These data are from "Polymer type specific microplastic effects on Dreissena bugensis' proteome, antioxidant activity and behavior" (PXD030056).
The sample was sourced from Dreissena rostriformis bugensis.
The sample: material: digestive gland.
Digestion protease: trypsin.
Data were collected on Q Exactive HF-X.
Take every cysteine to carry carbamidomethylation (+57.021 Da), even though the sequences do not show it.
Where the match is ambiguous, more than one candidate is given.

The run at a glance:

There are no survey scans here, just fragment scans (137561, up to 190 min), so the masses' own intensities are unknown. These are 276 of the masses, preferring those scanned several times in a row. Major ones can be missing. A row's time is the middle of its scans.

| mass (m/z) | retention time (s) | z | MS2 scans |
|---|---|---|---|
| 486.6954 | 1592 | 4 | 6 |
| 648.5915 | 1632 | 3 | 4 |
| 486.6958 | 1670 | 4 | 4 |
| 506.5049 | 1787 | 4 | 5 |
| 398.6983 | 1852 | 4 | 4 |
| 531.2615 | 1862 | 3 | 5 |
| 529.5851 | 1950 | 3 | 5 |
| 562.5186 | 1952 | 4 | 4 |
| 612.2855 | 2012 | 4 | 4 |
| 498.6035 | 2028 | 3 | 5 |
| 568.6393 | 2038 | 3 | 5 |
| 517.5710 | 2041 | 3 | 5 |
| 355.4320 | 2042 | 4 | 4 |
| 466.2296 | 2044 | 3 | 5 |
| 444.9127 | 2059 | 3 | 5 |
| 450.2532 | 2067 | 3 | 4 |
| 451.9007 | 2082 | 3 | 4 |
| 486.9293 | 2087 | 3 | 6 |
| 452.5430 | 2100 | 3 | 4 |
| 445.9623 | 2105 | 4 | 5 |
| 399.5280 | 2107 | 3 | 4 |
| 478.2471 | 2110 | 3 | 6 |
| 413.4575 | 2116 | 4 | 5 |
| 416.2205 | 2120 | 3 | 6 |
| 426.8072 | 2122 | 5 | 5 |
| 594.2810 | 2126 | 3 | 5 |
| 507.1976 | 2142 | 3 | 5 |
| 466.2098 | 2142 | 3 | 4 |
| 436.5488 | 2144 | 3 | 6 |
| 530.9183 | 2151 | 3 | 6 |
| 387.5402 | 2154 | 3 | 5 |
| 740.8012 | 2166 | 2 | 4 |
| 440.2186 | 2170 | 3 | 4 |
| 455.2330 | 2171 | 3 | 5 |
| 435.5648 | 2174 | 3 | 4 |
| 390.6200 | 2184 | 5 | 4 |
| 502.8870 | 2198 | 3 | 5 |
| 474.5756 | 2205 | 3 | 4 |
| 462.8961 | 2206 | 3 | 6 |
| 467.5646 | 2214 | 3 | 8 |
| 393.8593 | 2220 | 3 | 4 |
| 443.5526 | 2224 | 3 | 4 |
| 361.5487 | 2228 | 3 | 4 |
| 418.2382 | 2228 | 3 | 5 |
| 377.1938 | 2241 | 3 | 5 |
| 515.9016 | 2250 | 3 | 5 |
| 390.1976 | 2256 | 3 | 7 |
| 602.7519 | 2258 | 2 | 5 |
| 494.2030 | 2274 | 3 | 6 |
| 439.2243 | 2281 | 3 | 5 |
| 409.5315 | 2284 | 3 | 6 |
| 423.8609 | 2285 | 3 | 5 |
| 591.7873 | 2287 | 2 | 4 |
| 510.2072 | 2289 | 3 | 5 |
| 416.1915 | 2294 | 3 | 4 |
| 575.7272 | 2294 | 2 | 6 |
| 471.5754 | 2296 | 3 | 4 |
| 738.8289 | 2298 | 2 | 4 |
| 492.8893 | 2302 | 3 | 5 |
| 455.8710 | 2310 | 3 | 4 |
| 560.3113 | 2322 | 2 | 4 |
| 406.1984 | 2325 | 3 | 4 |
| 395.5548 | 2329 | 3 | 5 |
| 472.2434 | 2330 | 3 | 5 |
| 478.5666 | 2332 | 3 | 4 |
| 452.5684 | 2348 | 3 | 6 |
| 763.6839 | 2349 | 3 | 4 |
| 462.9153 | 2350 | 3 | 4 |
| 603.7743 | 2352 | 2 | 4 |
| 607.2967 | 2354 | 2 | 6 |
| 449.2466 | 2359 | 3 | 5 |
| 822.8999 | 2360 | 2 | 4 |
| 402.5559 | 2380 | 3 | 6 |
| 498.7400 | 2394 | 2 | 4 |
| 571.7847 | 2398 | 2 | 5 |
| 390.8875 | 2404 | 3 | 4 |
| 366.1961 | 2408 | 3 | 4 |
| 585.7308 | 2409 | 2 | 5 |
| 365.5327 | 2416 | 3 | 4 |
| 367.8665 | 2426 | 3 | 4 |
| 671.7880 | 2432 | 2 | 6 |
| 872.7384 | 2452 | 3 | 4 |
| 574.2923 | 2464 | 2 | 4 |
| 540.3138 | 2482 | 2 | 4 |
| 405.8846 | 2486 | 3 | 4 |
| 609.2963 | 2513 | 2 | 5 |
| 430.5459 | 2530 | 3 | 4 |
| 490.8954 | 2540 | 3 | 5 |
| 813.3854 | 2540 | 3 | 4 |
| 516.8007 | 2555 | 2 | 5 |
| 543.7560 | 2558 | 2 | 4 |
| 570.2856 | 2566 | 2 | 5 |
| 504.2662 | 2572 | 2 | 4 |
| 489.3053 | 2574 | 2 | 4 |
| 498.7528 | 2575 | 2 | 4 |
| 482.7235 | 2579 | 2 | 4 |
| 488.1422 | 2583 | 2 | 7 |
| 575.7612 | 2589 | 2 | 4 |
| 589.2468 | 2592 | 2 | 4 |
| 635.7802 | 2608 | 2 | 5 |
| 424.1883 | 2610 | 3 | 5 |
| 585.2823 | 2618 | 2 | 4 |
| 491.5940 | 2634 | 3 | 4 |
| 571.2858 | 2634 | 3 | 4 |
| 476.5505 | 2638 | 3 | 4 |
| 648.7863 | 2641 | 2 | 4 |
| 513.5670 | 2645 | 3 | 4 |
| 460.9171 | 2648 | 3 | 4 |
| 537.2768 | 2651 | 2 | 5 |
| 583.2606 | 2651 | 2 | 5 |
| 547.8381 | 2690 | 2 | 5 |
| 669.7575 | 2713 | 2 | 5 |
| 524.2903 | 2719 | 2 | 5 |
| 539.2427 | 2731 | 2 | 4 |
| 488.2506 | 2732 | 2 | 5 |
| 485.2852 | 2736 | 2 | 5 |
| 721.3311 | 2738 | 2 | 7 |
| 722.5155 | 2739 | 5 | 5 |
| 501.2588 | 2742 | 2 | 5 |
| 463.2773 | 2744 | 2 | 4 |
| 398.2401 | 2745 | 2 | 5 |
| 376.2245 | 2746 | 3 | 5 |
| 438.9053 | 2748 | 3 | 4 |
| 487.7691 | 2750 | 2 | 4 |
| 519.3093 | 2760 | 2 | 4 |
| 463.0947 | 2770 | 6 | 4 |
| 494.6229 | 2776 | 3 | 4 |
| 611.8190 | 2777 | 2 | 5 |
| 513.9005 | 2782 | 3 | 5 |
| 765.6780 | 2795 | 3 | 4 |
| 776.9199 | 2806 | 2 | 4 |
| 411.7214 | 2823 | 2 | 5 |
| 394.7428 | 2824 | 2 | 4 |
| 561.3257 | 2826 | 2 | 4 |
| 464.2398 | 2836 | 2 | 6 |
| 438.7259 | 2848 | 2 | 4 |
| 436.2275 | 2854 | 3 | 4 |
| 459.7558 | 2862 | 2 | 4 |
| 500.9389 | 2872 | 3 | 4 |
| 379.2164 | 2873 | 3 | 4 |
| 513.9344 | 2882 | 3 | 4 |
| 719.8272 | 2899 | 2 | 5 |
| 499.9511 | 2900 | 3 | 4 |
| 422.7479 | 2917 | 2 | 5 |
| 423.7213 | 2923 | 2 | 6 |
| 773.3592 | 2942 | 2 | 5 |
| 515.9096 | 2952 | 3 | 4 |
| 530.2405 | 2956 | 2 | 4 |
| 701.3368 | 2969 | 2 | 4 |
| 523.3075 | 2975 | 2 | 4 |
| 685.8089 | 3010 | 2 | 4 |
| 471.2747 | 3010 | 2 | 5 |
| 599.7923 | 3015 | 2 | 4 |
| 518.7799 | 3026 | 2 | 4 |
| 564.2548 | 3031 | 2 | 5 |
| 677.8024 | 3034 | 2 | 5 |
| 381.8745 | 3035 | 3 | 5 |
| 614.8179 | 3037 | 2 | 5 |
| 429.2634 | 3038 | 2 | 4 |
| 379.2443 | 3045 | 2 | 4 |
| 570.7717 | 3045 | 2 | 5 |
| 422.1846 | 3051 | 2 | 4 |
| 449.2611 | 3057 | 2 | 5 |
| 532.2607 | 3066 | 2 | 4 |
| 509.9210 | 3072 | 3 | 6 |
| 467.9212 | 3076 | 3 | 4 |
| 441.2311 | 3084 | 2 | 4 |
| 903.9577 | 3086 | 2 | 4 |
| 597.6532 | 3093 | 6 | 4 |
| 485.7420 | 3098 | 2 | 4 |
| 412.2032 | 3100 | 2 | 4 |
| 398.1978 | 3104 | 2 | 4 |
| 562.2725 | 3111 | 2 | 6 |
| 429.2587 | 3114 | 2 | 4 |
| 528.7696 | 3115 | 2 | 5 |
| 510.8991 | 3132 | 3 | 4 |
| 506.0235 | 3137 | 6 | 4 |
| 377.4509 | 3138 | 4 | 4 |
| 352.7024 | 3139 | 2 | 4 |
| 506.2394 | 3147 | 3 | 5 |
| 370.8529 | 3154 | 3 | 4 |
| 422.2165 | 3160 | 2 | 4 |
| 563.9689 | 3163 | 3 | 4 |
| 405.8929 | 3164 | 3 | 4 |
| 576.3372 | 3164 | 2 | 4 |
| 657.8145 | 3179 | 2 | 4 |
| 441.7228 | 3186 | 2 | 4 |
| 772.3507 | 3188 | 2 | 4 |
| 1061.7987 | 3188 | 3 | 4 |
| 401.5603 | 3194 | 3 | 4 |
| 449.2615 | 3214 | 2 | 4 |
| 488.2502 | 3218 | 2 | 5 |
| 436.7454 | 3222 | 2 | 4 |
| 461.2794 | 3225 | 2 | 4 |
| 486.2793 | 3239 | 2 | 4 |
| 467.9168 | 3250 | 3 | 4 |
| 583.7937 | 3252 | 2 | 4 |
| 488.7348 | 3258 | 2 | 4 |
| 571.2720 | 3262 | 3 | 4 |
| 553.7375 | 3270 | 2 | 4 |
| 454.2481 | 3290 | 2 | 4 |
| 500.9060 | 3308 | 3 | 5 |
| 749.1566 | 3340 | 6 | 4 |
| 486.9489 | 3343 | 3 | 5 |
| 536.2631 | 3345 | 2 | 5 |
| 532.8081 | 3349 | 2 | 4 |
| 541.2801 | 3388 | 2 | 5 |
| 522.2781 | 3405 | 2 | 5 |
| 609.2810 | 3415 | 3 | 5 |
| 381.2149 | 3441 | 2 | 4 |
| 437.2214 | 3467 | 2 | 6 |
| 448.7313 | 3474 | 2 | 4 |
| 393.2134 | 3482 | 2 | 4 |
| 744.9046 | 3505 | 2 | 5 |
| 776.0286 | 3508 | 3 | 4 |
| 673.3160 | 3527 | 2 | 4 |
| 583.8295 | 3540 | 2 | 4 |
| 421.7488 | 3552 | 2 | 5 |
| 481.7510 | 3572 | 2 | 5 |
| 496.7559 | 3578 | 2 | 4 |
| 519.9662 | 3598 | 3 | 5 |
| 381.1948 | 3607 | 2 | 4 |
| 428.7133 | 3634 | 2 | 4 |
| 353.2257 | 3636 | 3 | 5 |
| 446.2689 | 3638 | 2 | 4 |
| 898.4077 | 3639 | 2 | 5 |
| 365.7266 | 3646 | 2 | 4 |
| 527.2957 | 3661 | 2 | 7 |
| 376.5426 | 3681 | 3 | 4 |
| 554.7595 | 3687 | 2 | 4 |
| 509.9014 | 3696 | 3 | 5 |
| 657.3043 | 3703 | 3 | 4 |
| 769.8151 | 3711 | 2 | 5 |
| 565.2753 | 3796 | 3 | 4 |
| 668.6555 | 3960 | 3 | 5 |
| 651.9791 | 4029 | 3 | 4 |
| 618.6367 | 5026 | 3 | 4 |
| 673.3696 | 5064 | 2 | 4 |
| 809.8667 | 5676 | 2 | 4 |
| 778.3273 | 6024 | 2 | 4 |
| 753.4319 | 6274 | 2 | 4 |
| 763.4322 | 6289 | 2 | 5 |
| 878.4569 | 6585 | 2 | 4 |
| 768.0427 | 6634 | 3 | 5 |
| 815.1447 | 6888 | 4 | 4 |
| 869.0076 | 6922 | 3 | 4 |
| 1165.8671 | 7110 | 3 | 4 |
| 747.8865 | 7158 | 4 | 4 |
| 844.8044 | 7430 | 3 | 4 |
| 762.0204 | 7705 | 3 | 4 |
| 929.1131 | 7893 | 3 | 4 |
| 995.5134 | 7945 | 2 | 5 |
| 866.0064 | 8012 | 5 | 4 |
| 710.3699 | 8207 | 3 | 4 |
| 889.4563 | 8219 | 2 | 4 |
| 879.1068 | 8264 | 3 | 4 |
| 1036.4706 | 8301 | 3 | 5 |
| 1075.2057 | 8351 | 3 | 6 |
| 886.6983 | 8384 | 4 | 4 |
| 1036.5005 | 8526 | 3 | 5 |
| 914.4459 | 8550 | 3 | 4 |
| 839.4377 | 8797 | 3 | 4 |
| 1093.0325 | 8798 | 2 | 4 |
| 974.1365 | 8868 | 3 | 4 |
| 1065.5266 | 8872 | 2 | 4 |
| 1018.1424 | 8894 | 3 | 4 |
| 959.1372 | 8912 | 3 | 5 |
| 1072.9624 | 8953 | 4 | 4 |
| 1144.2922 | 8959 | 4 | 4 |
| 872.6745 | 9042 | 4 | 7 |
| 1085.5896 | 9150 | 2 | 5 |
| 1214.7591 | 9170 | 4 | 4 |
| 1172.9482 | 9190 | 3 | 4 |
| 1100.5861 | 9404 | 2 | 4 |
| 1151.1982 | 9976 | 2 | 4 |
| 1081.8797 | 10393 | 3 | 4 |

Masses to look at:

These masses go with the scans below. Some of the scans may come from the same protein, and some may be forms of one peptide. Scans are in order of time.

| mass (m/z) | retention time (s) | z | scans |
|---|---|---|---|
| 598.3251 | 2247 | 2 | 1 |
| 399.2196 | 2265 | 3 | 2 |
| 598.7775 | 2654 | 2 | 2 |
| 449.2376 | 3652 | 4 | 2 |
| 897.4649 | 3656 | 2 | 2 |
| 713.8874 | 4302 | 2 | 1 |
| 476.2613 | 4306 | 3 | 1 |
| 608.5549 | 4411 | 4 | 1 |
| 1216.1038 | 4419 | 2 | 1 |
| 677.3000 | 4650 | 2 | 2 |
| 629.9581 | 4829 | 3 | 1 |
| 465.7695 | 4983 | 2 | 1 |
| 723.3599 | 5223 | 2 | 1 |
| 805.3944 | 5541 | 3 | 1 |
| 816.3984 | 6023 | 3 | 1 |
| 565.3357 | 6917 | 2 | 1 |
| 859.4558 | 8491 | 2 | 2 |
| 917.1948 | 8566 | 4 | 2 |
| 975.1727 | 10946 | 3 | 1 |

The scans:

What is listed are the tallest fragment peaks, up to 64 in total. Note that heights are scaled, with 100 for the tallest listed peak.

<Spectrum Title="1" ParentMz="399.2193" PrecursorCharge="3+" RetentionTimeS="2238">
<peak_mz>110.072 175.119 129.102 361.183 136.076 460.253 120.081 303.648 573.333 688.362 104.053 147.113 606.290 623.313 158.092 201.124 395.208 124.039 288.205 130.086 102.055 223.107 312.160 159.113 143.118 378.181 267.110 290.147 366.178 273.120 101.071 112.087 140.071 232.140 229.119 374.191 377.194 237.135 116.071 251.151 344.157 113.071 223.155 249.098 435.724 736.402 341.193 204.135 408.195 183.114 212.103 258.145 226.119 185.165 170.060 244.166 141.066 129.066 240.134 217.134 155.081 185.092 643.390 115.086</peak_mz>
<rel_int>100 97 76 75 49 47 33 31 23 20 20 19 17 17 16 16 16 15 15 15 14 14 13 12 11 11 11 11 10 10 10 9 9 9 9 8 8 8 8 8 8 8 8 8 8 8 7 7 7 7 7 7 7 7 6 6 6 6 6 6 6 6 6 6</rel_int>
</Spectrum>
Peak annotations: y1 175.119, y2 290.147, y3 361.183, y4 460.253, y5 573.333, y6 688.362, b2 258.145, b3 395.208, b5 623.313, b5²⁺ 312.160, b6 736.402, y1-NH3 158.092, y2-NH3 273.120, y3-NH3 344.157, b2-H2O 240.134, b3-H2O 377.194, b3-NH3 378.181, b5-NH3 606.290, b5-NH3²⁺ 303.648, internal ID-CO 201.124, internal HI-CO 223.155, internal ID 229.119, internal EH-H2O 249.098, internal HI 251.151, internal EH 267.110, internal HID 366.178, immonium E 102.055, immonium H 110.072, immonium R-NH3 112.087
Suggested sequence: KEHIDLVADR
Certainty: confident
Could also be: none close
Protein: Tubulin alpha chain (DPMN_057971, A0A9D4HCW2, Dreissena polymorpha)

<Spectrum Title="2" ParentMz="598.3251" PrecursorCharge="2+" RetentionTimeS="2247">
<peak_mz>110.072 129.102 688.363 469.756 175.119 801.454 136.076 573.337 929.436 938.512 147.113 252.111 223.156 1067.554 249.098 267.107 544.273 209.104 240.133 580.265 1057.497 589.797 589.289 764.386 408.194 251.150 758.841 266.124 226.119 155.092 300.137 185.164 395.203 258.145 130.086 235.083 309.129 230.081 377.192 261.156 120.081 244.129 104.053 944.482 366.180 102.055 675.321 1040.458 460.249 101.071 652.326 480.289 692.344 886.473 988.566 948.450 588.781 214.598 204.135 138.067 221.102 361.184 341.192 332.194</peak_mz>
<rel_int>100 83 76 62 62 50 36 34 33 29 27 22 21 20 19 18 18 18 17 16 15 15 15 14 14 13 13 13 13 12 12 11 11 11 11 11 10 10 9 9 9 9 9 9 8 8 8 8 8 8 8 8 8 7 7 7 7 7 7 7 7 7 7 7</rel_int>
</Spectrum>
Same neutral mass as scan 1, at another charge and at about the same time. The peaks in common include scan 1's b2, b3, y1, y3, y4, y5 and y6.
Peak annotations: y1 175.119, y3 361.184, y4 460.249, y5 573.337, y6 688.363, y7 801.454, y8 938.512, y8²⁺ 469.756, y9 1067.554, b2 258.145, b3 395.203, b2-H2O 240.133, b3-H2O 377.192, internal HI-CO 223.156, internal EH-H2O 249.098, internal HI 251.150, internal EH 267.107, internal HID 366.180, immonium E 102.055, immonium H 110.072
Suggested sequence: KEHIDLVADR
Certainty: confident
Could also be: none close
Protein: Tubulin alpha chain (DPMN_057971, A0A9D4HCW2, Dreissena polymorpha)

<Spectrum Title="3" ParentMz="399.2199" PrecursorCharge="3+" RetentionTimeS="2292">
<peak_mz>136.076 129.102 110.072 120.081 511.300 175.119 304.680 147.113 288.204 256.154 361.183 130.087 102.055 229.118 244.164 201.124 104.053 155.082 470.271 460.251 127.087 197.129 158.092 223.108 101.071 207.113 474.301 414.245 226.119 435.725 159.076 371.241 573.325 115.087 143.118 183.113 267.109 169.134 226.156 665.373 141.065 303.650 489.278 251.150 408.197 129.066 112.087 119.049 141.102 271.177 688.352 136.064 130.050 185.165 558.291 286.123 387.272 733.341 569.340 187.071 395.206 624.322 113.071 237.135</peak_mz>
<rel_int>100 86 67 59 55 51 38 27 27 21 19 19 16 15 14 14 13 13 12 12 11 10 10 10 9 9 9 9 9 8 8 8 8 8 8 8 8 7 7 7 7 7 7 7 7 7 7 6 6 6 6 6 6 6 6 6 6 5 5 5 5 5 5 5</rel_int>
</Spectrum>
The same precursor as scan 1. Shared peaks include scan 1's b3, y1, y3, y4, y5 and y6.
Peak annotations: y1 175.119, y3 361.183, y4 460.251, y5 573.325, y6 688.352, b3 395.206, y1-NH3 158.092, b5-NH3²⁺ 303.650, immonium E 102.055, immonium H 110.072, immonium R-NH3 112.087
Suggested sequence: KEHIDLVADR
Certainty: probable
Could also be: none close
Protein: Tubulin alpha chain (DPMN_057971, A0A9D4HCW2, Dreissena polymorpha)

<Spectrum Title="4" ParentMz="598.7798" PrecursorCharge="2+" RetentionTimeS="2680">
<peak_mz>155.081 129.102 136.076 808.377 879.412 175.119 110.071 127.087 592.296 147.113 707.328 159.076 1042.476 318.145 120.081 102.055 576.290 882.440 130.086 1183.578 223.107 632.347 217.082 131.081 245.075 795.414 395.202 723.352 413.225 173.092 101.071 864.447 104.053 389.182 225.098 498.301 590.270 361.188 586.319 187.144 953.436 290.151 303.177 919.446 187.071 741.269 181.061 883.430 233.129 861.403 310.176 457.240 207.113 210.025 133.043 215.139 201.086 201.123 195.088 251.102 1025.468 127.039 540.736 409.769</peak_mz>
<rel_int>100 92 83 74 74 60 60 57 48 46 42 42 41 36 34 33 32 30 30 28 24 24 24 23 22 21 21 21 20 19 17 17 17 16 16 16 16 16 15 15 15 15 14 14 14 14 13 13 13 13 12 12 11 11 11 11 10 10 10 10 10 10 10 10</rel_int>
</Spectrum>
Peak annotations: y1 175.119, y3 413.225, y4 576.290, y5 707.328, y6 808.377, y7 879.412, y8 1042.476, b2 155.081, b3 318.145, b4 389.182, y7-H2O 861.403, a2 127.087, a3 290.151, a4 361.188, parent-NH3²⁺ 590.270, internal AT 173.092, immonium M 104.053, immonium H 110.071, immonium Y 136.076
Suggested sequence: GPYATMYTHR
Certainty: confident
Could also be: none close
Protein: methylmalonyl-CoA mutase (DPMN_058799, A0A9D4C2V9, Dreissena polymorpha)

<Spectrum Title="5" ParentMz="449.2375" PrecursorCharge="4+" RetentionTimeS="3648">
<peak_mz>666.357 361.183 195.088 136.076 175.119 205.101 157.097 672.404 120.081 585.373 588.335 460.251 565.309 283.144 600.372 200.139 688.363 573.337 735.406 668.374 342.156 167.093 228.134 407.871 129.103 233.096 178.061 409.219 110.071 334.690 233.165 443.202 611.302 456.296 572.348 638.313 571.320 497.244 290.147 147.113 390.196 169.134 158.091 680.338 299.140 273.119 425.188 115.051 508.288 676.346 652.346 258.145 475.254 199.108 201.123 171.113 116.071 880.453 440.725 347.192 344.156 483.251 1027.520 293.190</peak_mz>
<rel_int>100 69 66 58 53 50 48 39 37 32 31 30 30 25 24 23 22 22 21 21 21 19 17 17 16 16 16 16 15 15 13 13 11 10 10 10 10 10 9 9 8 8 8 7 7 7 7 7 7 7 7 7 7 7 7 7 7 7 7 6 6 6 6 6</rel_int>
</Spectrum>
Against scan 3, this peptide measures about 598.28 Da heavier. Recurring here: scan 3's y1, y3, y4, y5 and y6.
Peak annotations: y1 175.119, y2 290.147, y3 361.183, y4 460.251, y5 573.337, y6 688.363, b2 195.088, b3 342.156, b4 443.202, b9²⁺ 497.244, b11²⁺ 611.302, b11³⁺ 407.871, y1-NH3 158.091, y2-NH3 273.119, y3-NH3 344.156, b4-H2O 425.188, a2 167.093, internal TVG 258.145, internal KEHI 508.288, immonium H 110.071, immonium F 120.081
Suggested sequence: GHFTVGKEHIDLVADR
Certainty: confident
Could also be: none close
Protein: Tubulin alpha chain (DPMN_057971, A0A9D4HCW2, Dreissena polymorpha)

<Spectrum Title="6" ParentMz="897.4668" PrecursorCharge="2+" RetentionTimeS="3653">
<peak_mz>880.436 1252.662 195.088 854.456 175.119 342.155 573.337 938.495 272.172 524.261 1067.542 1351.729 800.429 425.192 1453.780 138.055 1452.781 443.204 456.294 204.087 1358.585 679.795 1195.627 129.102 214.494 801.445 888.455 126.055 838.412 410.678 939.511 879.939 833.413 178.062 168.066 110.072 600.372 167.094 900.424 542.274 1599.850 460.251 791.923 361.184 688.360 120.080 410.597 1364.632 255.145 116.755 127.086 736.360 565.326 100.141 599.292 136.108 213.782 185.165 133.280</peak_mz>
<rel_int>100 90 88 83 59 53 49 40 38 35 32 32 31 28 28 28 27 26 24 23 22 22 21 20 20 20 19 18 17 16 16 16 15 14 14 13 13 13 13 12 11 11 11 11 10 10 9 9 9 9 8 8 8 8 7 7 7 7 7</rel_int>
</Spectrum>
The same neutral mass as scan 5, in a different charge state and at about the same time. Recurring here: that scan's b2, b3, b4, y1, y3, y4, y5 and y6.
Peak annotations: y1 175.119, y3 361.184, y4 460.251, y5 573.337, y6 688.360, y7 801.445, y8 938.495, y9 1067.542, y10 1195.627, y11 1252.662, y12 1351.729, y13 1452.781, y14 1599.850, y14²⁺ 800.429, b2 195.088, b3 342.155, b4 443.204, b5 542.274, b6 599.292, y14-NH3²⁺ 791.923, b4-H2O 425.192, b5-H2O 524.261, b8-H2O 838.412, a2 167.094, parent-H2O²⁺ 888.455, immonium H 110.072, immonium F 120.080, y13+i 1453.780
Suggested sequence: GHFTVGKEHIDLVADR
Certainty: confident
Could also be: none close
Protein: Tubulin alpha chain (DPMN_057971, A0A9D4HCW2, Dreissena polymorpha)

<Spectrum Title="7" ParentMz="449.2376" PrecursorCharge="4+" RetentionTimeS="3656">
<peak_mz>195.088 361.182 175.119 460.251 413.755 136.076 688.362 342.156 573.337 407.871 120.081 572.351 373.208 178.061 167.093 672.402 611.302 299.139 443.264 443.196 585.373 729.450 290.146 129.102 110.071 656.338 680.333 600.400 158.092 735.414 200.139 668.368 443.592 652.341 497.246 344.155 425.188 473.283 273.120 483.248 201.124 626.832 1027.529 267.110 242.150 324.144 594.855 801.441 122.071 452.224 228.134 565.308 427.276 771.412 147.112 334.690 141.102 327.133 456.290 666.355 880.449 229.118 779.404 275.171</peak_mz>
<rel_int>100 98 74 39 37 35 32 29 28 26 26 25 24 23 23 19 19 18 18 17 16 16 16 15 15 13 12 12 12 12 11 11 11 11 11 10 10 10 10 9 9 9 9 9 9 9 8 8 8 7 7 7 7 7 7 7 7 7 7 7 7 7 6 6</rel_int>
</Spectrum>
Same precursor as scan 5 and at about the same time. The peaks in common include scan 5's b11²⁺, b11³⁺, y1, y2, y3, y4, y5 and y6.
Peak annotations: y1 175.119, y2 290.146, y3 361.182, y4 460.251, y5 573.337, y6 688.362, y7 801.441, y11²⁺ 626.832, b2 195.088, b3 342.156, b9²⁺ 497.246, b11²⁺ 611.302, b11³⁺ 407.871, y1-NH3 158.092, y2-NH3 273.120, y3-NH3 344.155, b3-H2O 324.144, b4-H2O 425.188, a2 167.093, internal TV 201.124, internal ID 229.118, internal EH 267.110, internal GKEH 452.224, immonium H 110.071, immonium F 120.081
Suggested sequence: GHFTVGKEHIDLVADR
Certainty: confident
Could also be: none close
Protein: Tubulin alpha chain (DPMN_057971, A0A9D4HCW2, Dreissena polymorpha)

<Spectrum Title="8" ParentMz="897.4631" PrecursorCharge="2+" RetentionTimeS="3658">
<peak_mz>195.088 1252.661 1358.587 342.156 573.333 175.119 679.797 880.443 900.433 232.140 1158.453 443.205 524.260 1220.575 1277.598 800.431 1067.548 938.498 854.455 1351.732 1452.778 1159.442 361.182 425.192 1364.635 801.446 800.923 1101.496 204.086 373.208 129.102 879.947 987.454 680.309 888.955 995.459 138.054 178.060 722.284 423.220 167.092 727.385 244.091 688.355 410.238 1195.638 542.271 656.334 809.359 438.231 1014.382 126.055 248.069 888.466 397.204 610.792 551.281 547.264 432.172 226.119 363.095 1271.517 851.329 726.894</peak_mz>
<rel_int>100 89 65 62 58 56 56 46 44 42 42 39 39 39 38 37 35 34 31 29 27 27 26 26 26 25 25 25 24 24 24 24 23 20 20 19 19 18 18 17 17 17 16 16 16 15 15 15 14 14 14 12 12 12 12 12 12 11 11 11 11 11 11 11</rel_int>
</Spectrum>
The same precursor as scan 6 and at about the same time. The peaks in common include scan 6's y7, y8, y9, y10, y11, y12, y13 and y14²⁺.
Peak annotations: y1 175.119, y3 361.182, y5 573.333, y6 688.355, y7 801.446, y8 938.498, y9 1067.548, y10 1195.638, y11 1252.661, y12 1351.732, y13 1452.778, y13²⁺ 726.894, y14²⁺ 800.431, b2 195.088, b3 342.156, b4 443.205, b5 542.271, b7 727.385, b4-H2O 425.192, b5-H2O 524.260, a2 167.092, parent-H2O²⁺ 888.466, parent-NH3²⁺ 888.955
Suggested sequence: GHFTVGKEHIDLVADR
Certainty: confident
Could also be: none close
Protein: Tubulin alpha chain (DPMN_057971, A0A9D4HCW2, Dreissena polymorpha)

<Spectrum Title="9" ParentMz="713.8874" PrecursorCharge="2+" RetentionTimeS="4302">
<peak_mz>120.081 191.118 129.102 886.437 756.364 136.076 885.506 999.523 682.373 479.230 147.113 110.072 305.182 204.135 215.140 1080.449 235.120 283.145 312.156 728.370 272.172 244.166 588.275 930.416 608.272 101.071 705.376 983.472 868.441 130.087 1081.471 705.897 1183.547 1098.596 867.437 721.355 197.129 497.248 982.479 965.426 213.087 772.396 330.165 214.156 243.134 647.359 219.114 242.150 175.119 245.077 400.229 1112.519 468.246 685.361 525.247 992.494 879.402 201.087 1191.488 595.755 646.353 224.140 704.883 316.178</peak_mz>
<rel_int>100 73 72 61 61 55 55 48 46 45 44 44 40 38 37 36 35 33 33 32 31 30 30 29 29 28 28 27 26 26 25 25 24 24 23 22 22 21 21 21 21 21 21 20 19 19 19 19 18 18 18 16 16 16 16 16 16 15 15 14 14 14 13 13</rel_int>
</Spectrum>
Peak annotations: y1 147.113, y2 204.135, y3 305.182, y8 885.506, b2 242.150, y1-H2O 129.102, y1-NH3 130.087, b2-H2O 224.140, b4-NH3 525.247, b7-NH3 879.402, b8-NH3 992.494, a1 101.071, a2 214.156, parent-H2O²⁺ 704.883, parent-NH3²⁺ 705.376, internal PEQL 468.246, internal PEQLIT 682.373, immonium H 110.072, immonium Y 136.076
Suggested sequence: QLYHPEQLITGK
Certainty: probable
Could also be: none close
Protein: Tubulin alpha chain (DPMN_057971, A0A9D4HCW2, Dreissena polymorpha)

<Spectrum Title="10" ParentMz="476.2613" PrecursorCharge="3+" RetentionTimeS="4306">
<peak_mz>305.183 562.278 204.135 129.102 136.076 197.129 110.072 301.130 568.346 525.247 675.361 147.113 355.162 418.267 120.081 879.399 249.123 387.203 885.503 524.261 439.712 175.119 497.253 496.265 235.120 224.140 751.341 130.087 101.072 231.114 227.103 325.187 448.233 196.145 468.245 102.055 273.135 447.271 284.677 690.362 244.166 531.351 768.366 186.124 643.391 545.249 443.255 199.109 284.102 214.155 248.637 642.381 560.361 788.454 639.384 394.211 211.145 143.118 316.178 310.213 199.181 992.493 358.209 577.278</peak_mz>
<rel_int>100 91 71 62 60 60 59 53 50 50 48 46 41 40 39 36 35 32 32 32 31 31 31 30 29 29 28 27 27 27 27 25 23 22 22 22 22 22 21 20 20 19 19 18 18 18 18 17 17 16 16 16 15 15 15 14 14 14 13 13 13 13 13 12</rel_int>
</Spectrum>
The same neutral mass as scan 9, in a different charge state and at about the same time. The peaks in common include scan 9's y1, y2, y3 and y8.
Peak annotations: y1 147.113, y2 204.135, y3 305.183, y4 418.267, y5 531.351, y7 788.454, y8 885.503, y8²⁺ 443.255, b6 768.366, y1-H2O 129.102, y1-NH3 130.087, y2-H2O 186.124, y6-NH3 642.381, b2-H2O 224.140, b3-H2O 387.203, b4-H2O 524.261, b4-NH3 525.247, b6-NH3 751.341, b7-NH3 879.399, b7-H2O²⁺ 439.712, b8-NH3 992.493, a1 101.072, a2 214.155, internal PE-CO 199.109, internal PE 227.103, internal HP 235.120, internal YH-CO 273.135, internal YH 301.130, internal PEQ 355.162, internal PEQL 468.245, immonium E 102.055, immonium H 110.072, immonium Y 136.076
Suggested sequence: QLYHPEQLITGK
Certainty: confident
Could also be: none close
Protein: Tubulin alpha chain (DPMN_057971, A0A9D4HCW2, Dreissena polymorpha)

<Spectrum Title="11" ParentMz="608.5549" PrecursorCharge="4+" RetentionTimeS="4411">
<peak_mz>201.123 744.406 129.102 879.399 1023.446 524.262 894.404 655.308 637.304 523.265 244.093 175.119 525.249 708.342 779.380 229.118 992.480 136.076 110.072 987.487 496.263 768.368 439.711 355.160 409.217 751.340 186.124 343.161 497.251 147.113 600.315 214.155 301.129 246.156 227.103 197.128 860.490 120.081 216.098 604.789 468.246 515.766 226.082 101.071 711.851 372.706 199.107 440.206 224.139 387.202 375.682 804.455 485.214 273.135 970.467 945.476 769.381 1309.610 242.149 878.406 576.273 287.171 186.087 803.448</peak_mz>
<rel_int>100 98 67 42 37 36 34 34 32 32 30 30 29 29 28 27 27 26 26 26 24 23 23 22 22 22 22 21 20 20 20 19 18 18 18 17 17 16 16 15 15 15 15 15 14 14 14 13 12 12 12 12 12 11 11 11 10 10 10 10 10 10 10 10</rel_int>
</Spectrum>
Against scan 10, the neutral mass is about 1004.43 Da heavier. Recurring here: that scan's b6. Shifted by that mass, divided by the ion's charge: that scan's y3 to 1309.610 (y12 here), y8²⁺ to 945.476 (y17²⁺ here).
Peak annotations: y1 175.119, y2 246.156, y3 409.217, y4 523.265, y5 637.304, y6 708.342, y7 779.380, y8 894.404, y9 1023.446, y10²⁺ 576.273, y11²⁺ 604.789, y12 1309.610, y12²⁺ 655.308, y13²⁺ 711.851, y17²⁺ 945.476, b2 242.149, b6 768.368, b2-H2O 224.139, b3-H2O 387.202, b4-H2O 524.262, b4-NH3 525.249, b6-NH3 751.340, b6-H2O²⁺ 375.682, b7-H2O 878.406, b7-NH3 879.399, b7-H2O²⁺ 439.711, b7-NH3²⁺ 440.206, b8-NH3 992.480, a1 101.071, a2 214.155, internal AN 186.087, internal GK 186.124, internal PE-CO 199.107, internal PE 227.103, internal YH-CO 273.135, internal TGK 287.171, internal YH 301.129, internal PEQ 355.160, internal PEQL 468.246, immonium H 110.072, immonium Y 136.076
Suggested sequence: QLYHPEQLITGKEDAANNYAR
Certainty: confident
Could also be: none close
Protein: Tubulin alpha chain (DPMN_057971, A0A9D4HCW2, Dreissena polymorpha)

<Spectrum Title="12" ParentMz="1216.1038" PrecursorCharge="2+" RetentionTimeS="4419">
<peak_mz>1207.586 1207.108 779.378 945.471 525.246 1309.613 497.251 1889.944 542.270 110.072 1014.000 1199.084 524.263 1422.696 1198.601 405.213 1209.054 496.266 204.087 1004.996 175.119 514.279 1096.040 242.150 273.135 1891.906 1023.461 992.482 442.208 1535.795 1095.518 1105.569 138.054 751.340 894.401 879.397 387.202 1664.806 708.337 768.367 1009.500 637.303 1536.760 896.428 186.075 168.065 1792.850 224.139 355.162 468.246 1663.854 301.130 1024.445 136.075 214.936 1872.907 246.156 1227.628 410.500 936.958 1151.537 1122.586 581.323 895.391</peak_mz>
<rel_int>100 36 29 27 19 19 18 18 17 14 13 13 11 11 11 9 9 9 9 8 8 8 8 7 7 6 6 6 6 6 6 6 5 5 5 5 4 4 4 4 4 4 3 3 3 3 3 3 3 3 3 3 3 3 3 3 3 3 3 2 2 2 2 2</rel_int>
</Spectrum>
The same neutral mass as scan 11, in a different charge state and at about the same time. The peaks in common include that scan's y2, y5, y6, y7, y8, y9, y12 and y17²⁺.
Peak annotations: y1 175.119, y2 246.156, y5 637.303, y6 708.337, y7 779.378, y8 894.401, y9 1023.461, y10 1151.537, y12 1309.613, y13 1422.696, y14 1535.795, y15 1663.854, y16 1792.850, y17 1889.944, y17²⁺ 945.471, y18²⁺ 1014.000, y19²⁺ 1095.518, b2 242.150, b3 405.213, b4 542.270, b6 768.367, b7 896.428, b8 1009.500, b9 1122.586, y17-NH3 1872.907, y17-NH3²⁺ 936.958, y18-H2O²⁺ 1004.996, b2-H2O 224.139, b3-H2O 387.202, b4-H2O 524.263, b4-NH3 525.246, b6-NH3 751.340, b7-NH3 879.397, b8-NH3 992.482, b9-NH3 1105.569, b17-NH3 1891.906, a4 514.279, parent-H2O²⁺ 1207.108, parent-NH3²⁺ 1207.586, internal YH-CO 273.135, internal YH 301.130, internal PEQ 355.162, internal PEQL 468.246, immonium H 110.072, immonium Y 136.075
Suggested sequence: QLYHPEQLITGKEDAANNYAR
Certainty: confident
Could also be: none close
Protein: Tubulin alpha chain (DPMN_057971, A0A9D4HCW2, Dreissena polymorpha)

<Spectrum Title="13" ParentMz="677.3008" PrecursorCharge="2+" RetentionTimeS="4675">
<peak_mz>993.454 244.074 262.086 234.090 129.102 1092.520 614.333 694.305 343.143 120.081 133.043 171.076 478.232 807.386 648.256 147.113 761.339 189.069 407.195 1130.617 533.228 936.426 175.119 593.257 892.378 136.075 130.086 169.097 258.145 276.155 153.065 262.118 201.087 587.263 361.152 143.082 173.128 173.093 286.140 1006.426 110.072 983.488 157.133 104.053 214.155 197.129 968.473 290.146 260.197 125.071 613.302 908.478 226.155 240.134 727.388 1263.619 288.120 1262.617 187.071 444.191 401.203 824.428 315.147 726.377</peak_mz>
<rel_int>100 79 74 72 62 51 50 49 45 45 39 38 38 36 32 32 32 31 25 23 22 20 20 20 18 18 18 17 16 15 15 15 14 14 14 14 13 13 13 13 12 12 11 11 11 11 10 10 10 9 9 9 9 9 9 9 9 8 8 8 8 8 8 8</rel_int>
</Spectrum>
Peak annotations: y1 147.113, y2 276.155, y3 407.195, y4 478.232, y5 593.257, y6 694.305, y7 807.386, y8 936.426, y9 993.454, y10 1092.520, b2 262.086, b3 361.152, b7 761.339, y1-H2O 129.102, y1-NH3 130.086, y2-H2O 258.145, b2-H2O 244.074, b3-H2O 343.143, a1 133.043, a2 234.090, internal GE 187.071, internal VGE 286.140, internal TDA 288.120, internal GEIT 401.203, immonium M 104.053
Suggested sequence: CTVGEITDAMEK
Certainty: probable
Could also be: none close
Protein: methylmalonyl-CoA mutase (DPMN_058799, A0A9D4C2V9, Dreissena polymorpha)

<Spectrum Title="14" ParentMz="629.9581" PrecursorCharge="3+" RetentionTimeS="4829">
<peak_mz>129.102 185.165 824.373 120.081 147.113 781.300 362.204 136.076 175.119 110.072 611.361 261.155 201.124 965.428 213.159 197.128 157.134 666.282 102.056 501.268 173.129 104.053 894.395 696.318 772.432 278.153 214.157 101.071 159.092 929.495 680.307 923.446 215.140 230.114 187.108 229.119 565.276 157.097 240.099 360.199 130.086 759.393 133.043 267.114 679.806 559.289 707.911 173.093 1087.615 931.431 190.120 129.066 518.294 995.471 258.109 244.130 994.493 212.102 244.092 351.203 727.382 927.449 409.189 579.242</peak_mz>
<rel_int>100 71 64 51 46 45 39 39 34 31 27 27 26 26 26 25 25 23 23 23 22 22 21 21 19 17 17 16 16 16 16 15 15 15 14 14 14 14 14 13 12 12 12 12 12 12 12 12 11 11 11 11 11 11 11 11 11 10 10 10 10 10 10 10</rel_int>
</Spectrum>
Peak annotations: y1 147.113, y2 278.153, y5 579.242, y6 666.282, y7 781.300, y8 894.395, y9 965.428, b4 409.189, b6 565.276, b7 696.318, b9 824.373, b10 923.446, b11 994.493, y1-H2O 129.102, y1-NH3 130.086, immonium M 104.053, immonium H 110.072
Suggested sequence: VHGDVGMAGVAIDSADDMK
Certainty: confident
Could also be: none close
Protein: methylmalonyl-CoA mutase (DPMN_058799, A0A9D4C2V9, Dreissena polymorpha)

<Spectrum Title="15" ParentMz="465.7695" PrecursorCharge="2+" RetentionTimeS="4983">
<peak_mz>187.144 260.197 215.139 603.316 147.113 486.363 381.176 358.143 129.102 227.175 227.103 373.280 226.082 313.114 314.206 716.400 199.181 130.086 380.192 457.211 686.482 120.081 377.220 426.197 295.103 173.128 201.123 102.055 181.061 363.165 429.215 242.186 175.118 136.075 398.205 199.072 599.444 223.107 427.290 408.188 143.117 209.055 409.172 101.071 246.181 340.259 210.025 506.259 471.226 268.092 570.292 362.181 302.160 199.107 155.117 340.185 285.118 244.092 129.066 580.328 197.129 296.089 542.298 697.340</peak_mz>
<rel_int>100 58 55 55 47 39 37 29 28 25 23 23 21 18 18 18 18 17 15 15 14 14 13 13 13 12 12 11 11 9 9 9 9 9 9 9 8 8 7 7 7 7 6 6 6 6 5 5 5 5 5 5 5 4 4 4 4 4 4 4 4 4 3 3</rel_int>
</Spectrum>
Peak annotations: y1 147.113, y2 246.181, y3 377.220, y4 506.259, y5 603.316, y5²⁺ 302.160, y6 716.400, b2 215.139, y1-H2O 129.102, y1-NH3 130.086, b2-H2O 197.129, a2 187.144, internal IPE 340.185, internal PEM 358.143, internal PEMV 457.211, internal IPEM 471.226, immonium E 102.055
Suggested sequence: TLIPEMVK
Certainty: confident
Could also be: none close
Protein: methylmalonyl-CoA mutase (DPMN_058799, A0A9D4C2V9, Dreissena polymorpha)

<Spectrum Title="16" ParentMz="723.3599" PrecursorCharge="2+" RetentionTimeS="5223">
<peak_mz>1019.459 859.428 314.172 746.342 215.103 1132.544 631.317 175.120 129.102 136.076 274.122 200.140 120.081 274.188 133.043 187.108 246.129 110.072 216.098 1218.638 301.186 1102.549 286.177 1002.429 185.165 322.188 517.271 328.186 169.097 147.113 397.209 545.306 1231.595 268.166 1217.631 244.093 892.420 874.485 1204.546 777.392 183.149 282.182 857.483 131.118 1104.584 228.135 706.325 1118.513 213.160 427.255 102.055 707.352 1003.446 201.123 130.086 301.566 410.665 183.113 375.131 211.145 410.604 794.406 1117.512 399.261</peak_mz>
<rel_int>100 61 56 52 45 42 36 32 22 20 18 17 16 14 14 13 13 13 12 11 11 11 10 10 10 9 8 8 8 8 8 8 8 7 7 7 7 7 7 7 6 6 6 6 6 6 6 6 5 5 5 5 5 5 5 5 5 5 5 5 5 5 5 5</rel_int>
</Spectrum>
Peak annotations: y1 175.120, y2 274.188, y4 517.271, y5 631.317, y6 746.342, y7 859.428, y8 1019.459, y9 1132.544, b2 215.103, b3 314.172, b4 427.255, y8-NH3 1002.429, a2 187.108, a3 286.177, a4 399.261, internal VL-CO 185.165, internal VL 213.160, internal NE-CO 216.098, internal NE 244.093, internal LC-CO 246.129, internal LC 274.122, internal DVL 328.186, immonium E 102.055, immonium C(cam) 133.043
Suggested sequence: VDVLCIDNNEVR
Certainty: confident
Could also be: none close
Protein: methylmalonyl-CoA mutase (DPMN_058799, A0A9D4C2V9, Dreissena polymorpha)

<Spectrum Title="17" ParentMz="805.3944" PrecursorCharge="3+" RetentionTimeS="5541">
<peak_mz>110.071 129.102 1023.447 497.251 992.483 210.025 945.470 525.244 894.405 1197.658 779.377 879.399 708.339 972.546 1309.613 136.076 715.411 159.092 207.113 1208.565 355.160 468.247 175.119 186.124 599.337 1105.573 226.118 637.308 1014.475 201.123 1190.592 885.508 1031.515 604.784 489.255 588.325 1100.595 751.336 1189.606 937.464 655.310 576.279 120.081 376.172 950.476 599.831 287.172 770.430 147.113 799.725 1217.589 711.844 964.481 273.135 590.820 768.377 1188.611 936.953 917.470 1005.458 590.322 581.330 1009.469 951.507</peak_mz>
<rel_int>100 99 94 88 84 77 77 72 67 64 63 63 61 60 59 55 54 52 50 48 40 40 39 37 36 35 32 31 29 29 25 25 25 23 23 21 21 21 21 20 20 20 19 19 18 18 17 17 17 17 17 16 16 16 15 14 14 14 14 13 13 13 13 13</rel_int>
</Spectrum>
Against scan 11, the neutral mass is about 17.03 Da lighter. Recurring here: scan 11's y8, y9, y10²⁺, y11²⁺, y12, y12²⁺, y13²⁺ and y17²⁺. Shifted by that mass: scan 11's b6 to 751.336.
Peak annotations: y1 175.119, y5 637.308, y6 708.339, y7 779.377, y8 894.405, y9 1023.447, y10²⁺ 576.279, y11 1208.565, y11²⁺ 604.784, y12 1309.613, y12²⁺ 655.310, y13²⁺ 711.844, y17²⁺ 945.470, b4 525.244, b6 751.336, b6²⁺ 376.172, b7 879.399, b8 992.483, b9 1105.573, y17-NH3²⁺ 936.953, b2-H2O 207.113, b10-H2O 1188.611, b17-H2O²⁺ 937.464, a4 497.251, parent-NH3³⁺ 799.725, internal GK 186.124, internal TGK 287.172, internal PEQ 355.160, internal PEQL 468.247, internal PEQLI 581.330, immonium H 110.071, immonium Y 136.076, b10-H2O+i 1189.606
Suggested sequence: [-17.0265]-QLYHPEQLITGKEDAANNYAR
Certainty: confident
Could also be: none close
Protein: Tubulin alpha chain (DPMN_057971, A0A9D4HCW2, Dreissena polymorpha)
Further peaks fit a co-eluting peptide: THHLVTVEGGWPQSGIGAEIVAR/3 at m/z 805.42, with b4 489.255, b5 588.325, y7 715.411, y9 885.508, y10 972.546, y12 1197.658

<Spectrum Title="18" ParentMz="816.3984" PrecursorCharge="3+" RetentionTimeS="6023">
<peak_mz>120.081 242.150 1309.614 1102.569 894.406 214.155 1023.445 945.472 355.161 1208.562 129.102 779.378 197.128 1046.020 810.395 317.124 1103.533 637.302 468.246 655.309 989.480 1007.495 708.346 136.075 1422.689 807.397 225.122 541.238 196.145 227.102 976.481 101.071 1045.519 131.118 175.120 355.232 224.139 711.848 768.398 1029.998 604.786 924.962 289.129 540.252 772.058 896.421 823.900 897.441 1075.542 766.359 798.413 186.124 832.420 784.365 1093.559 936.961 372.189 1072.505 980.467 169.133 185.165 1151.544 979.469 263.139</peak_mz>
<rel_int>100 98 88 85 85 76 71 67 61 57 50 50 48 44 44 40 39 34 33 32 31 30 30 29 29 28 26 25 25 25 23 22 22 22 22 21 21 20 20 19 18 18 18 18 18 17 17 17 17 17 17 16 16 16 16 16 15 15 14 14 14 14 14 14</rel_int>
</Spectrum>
Relative to scan 12, this peptide measures about 15.98 Da heavier. Recurring here: that scan's y6, y7, y8, y9, y10, y12, y13 and y17²⁺. Moved by the same mass, divided by the ion's charge: that scan's b6 to 784.365, y19²⁺ to 1103.533.
Peak annotations: y1 175.120, y5 637.302, y6 708.346, y7 779.378, y8 894.406, y9 1023.445, y10 1151.544, y11 1208.562, y11²⁺ 604.786, y12 1309.614, y13 1422.689, y13²⁺ 711.848, y14²⁺ 768.398, y15²⁺ 832.420, y17²⁺ 945.472, y19²⁺ 1103.533, b2 242.150, b5 655.309, b6 784.365, y15-NH3²⁺ 823.900, y17-NH3²⁺ 936.961, b2-H2O 224.139, b2-NH3 225.122, b4-H2O 540.252, b4-NH3 541.238, b6-H2O 766.359, b8-H2O 1007.495, b16-NH3²⁺ 897.441, a1 101.071, a2 214.155, parent-H2O³⁺ 810.395, internal GK 186.124, internal PE 227.102, internal YH[+15.9949]-CO 289.129, internal YH[+15.9949] 317.124, internal PEQ 355.161, internal QLI 355.232, internal PEQL 468.246, immonium Y 136.075
Suggested sequence: QLYH[+15.9949]PEQLITGKEDAANNYAR
Certainty: likely
Could also be: none close
Protein: Tubulin alpha chain (DPMN_057971, A0A9D4HCW2, Dreissena polymorpha), if the peptide is right

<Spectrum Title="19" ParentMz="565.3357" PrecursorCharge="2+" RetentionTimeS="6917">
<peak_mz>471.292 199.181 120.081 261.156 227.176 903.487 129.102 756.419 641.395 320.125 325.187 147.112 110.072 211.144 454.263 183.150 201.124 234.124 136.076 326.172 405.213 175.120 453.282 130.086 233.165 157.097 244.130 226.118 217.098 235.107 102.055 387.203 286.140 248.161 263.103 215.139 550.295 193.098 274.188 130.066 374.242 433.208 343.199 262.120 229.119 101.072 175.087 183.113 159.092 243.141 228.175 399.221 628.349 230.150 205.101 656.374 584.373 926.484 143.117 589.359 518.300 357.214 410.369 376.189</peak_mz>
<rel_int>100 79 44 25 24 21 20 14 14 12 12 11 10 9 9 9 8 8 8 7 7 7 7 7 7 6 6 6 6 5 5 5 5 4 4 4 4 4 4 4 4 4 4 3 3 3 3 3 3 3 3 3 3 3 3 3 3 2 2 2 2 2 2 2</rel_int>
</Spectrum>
Peak annotations: y1 147.112, y2 261.156, y4 471.292, y5 584.373, y6 641.395, y8 903.487, b2 227.176, b3 374.242, b7 756.419, y1-H2O 129.102, y1-NH3 130.086, y2-NH3 244.130, y3-NH3 357.214, y4-H2O 453.282, y4-NH3 454.263, a2 199.181, internal IP-CO 183.150, internal IP 211.144, internal FD-CO 235.107, internal FD 263.103, internal DGI 286.140, internal FDG 320.125, internal PLN 325.187, internal LFDG 433.208, immonium F 120.081
Suggested sequence: LLFDGIPLNK
Certainty: confident
Could also be: none close
Protein: methylmalonyl-CoA mutase (DPMN_058799, A0A9D4C2V9, Dreissena polymorpha)

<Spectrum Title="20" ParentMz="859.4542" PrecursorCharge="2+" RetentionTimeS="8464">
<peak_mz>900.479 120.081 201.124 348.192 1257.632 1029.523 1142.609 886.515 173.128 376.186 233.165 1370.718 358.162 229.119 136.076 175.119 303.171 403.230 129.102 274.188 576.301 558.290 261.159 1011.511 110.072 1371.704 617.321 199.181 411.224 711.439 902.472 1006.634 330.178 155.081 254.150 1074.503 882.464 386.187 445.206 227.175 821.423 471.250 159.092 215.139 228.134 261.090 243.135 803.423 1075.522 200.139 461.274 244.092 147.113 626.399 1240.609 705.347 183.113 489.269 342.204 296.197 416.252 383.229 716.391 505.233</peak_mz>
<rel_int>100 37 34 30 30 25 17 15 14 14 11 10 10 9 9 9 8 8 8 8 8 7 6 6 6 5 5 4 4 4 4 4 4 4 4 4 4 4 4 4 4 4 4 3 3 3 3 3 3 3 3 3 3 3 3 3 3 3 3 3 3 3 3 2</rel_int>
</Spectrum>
Peak annotations: none
Suggested sequence: unknown

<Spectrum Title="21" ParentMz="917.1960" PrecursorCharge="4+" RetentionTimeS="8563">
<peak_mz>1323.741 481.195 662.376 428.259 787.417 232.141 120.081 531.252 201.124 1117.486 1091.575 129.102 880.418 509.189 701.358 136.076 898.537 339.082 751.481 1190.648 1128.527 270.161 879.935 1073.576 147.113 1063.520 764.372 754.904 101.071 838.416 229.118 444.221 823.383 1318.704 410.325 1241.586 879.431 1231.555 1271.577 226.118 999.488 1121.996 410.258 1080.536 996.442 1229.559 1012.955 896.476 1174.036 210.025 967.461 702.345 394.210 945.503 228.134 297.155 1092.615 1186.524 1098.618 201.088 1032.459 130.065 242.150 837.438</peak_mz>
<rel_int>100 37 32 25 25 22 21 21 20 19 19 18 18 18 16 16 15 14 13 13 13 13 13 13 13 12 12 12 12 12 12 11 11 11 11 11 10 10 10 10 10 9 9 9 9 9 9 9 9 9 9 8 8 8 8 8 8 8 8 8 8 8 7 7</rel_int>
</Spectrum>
Peak annotations: y2 232.141, y4 444.221, y5 531.252, y7 701.358, y8 838.416, y9 967.461, y10 1080.536, y14²⁺ 823.383, y16²⁺ 996.442, y19²⁺ 1117.486, y20²⁺ 1174.036, b2 229.118, b11 1091.575, b12 1190.648, b13 1318.704, y10-NH3 1063.520, y21-NH3²⁺ 1229.559, b9-H2O 945.503, b11-H2O 1073.576, a2 201.124, internal AGV 228.134, immonium Q 101.071, immonium Y 136.076
Suggested sequence: EVISIHVGQAGVQIGNACWELYCLEHGISPDGR isolated at M+1
Certainty: probable
Could also be: none close
Protein: Tubulin alpha chain (DPMN_057971, A0A9D4HCW2, Dreissena polymorpha)

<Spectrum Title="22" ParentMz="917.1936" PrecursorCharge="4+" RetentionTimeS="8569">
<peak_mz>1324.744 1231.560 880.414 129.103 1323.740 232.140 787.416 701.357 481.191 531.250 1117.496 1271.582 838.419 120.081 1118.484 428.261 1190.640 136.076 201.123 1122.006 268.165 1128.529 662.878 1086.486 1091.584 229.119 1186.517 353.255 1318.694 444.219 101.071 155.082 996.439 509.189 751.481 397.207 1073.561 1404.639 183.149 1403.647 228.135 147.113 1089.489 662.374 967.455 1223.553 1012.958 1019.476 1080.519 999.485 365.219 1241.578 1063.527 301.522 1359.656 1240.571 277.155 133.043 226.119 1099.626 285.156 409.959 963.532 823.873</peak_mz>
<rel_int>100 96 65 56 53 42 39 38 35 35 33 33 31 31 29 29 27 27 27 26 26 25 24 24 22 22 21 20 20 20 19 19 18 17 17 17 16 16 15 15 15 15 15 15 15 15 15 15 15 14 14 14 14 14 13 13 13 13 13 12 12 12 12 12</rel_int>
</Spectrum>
Peak annotations: y2 232.140, y4 444.219, y5 531.250, y7 701.357, y8 838.419, y9 967.455, y11 1240.571, y12 1403.647, y16²⁺ 996.439, y19²⁺ 1117.496, b2 229.119, b9 963.532, b11 1091.584, b12 1190.640, b13 1318.694, y10-NH3 1063.527, y11-NH3 1223.553, b11-H2O 1073.561, a2 201.123, internal AGV 228.135, internal VGQ 285.156, immonium Q 101.071, immonium C(cam) 133.043, immonium Y 136.076, y11+i 1241.578, y12+i 1404.639
Suggested sequence: EVISIHVGQAGVQIGNACWELYCLEHGISPDGR isolated at M+1
Certainty: likely
Could also be: EVISIHVGQAGVQIGN[+0.9840]ACWELYCLEHGISPDGR [unlikely]; EVISIHVGQAGVQ[+0.9840]IGNACWELYCLEHGISPDGR [unlikely]
The extra dalton could be deamidation or an isotope peak.
Protein: Tubulin alpha chain (DPMN_057971, A0A9D4HCW2, Dreissena polymorpha)

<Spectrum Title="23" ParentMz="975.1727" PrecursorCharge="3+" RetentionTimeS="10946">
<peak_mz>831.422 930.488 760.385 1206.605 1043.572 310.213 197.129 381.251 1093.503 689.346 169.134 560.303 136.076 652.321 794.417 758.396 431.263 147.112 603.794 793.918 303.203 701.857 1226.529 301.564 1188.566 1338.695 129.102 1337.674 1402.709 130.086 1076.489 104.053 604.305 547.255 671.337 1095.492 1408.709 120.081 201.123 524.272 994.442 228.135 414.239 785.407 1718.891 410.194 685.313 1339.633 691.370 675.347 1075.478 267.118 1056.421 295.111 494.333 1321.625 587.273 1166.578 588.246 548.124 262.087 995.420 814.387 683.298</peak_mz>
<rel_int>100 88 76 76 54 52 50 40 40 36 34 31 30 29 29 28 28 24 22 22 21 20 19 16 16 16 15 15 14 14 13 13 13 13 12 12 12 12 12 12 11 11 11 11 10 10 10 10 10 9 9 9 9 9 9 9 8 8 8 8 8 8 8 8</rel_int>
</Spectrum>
Peak annotations: y1 147.112, y3 303.203, y4 431.263, y5 560.303, y6 689.346, y7 760.385, y8 831.422, y9 930.488, y10 1043.572, y12 1337.674, y13 1408.709, b2 201.123, b10 994.442, b11 1093.503, b14 1402.709, y1-H2O 129.102, y1-NH3 130.086, y4-NH3 414.239, y6-H2O 671.337, y8-NH3 814.387, b11-NH3 1076.489, b12-H2O 1188.566, internal PV-CO 169.134, internal PV 197.129, internal GAV 228.135, internal MY-CO 267.118, internal MY 295.111, internal VLP 310.213, internal AVLP 381.251, immonium M 104.053, immonium Y 136.076
Suggested sequence: ISTSMTMNGAVLPVLAMYIVAAEEQGVK
Certainty: confident
Could also be: none close
Protein: methylmalonyl-CoA mutase (DPMN_058799, A0A9D4C2V9, Dreissena polymorpha)

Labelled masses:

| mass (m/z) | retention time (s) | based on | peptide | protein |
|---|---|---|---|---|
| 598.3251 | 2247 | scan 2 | KEHIDLVADR | Tubulin alpha chain (A0A9D4HCW2) |
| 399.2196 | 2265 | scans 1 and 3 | KEHIDLVADR | Tubulin alpha chain (A0A9D4HCW2) |
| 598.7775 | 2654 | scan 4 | GPYATMYTHR | methylmalonyl-CoA mutase (A0A9D4C2V9) |
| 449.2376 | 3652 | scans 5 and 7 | GHFTVGKEHIDLVADR | Tubulin alpha chain (A0A9D4HCW2) |
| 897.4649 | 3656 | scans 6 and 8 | GHFTVGKEHIDLVADR | Tubulin alpha chain (A0A9D4HCW2) |
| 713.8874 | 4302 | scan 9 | QLYHPEQLITGK | Tubulin alpha chain (A0A9D4HCW2) |
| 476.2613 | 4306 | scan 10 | QLYHPEQLITGK | Tubulin alpha chain (A0A9D4HCW2) |
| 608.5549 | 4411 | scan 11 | QLYHPEQLITGKEDAANNYAR | Tubulin alpha chain (A0A9D4HCW2) |
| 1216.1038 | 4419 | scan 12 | QLYHPEQLITGKEDAANNYAR | Tubulin alpha chain (A0A9D4HCW2) |
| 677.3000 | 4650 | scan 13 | CTVGEITDAMEK | methylmalonyl-CoA mutase (A0A9D4C2V9) |
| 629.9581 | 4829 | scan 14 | VHGDVGMAGVAIDSADDMK | methylmalonyl-CoA mutase (A0A9D4C2V9) |
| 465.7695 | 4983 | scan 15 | TLIPEMVK | methylmalonyl-CoA mutase (A0A9D4C2V9) |
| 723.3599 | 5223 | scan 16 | VDVLCIDNNEVR | methylmalonyl-CoA mutase (A0A9D4C2V9) |
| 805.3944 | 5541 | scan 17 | [-17.0265]-QLYHPEQLITGKEDAANNYAR | Tubulin alpha chain (A0A9D4HCW2) |
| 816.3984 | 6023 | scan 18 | QLYH[+15.9949]PEQLITGKEDAANNYAR (uncertain) | Tubulin alpha chain (A0A9D4HCW2), if the peptide is right |
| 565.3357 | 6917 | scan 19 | LLFDGIPLNK | methylmalonyl-CoA mutase (A0A9D4C2V9) |
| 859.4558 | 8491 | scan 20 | not assigned | - |
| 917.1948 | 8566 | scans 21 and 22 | EVISIHVGQAGVQIGNACWELYCLEHGISPDGR isolated at M+1 | Tubulin alpha chain (A0A9D4HCW2) |
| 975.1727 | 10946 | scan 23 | ISTSMTMNGAVLPVLAMYIVAAEEQGVK | methylmalonyl-CoA mutase (A0A9D4C2V9) |

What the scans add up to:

- Scans 1, 2, 3, 5, 6, 7, 8, 9, 10, 11, 12, 17, 21 and 22: 5 peptides of Tubulin alpha chain (DPMN_057971, A0A9D4HCW2, Dreissena polymorpha). These scans cover residues 3-35 and 86-122 of its 453 residues. Scan 18 may belong here too.
- Scans 4, 13, 14, 15, 16, 19 and 23: 7 peptides of methylmalonyl-CoA mutase (DPMN_058799, A0A9D4C2V9, Dreissena polymorpha). These scans cover residues 102-111, 161-217, 508-519, 568-579 and 688-695 of its 759 residues.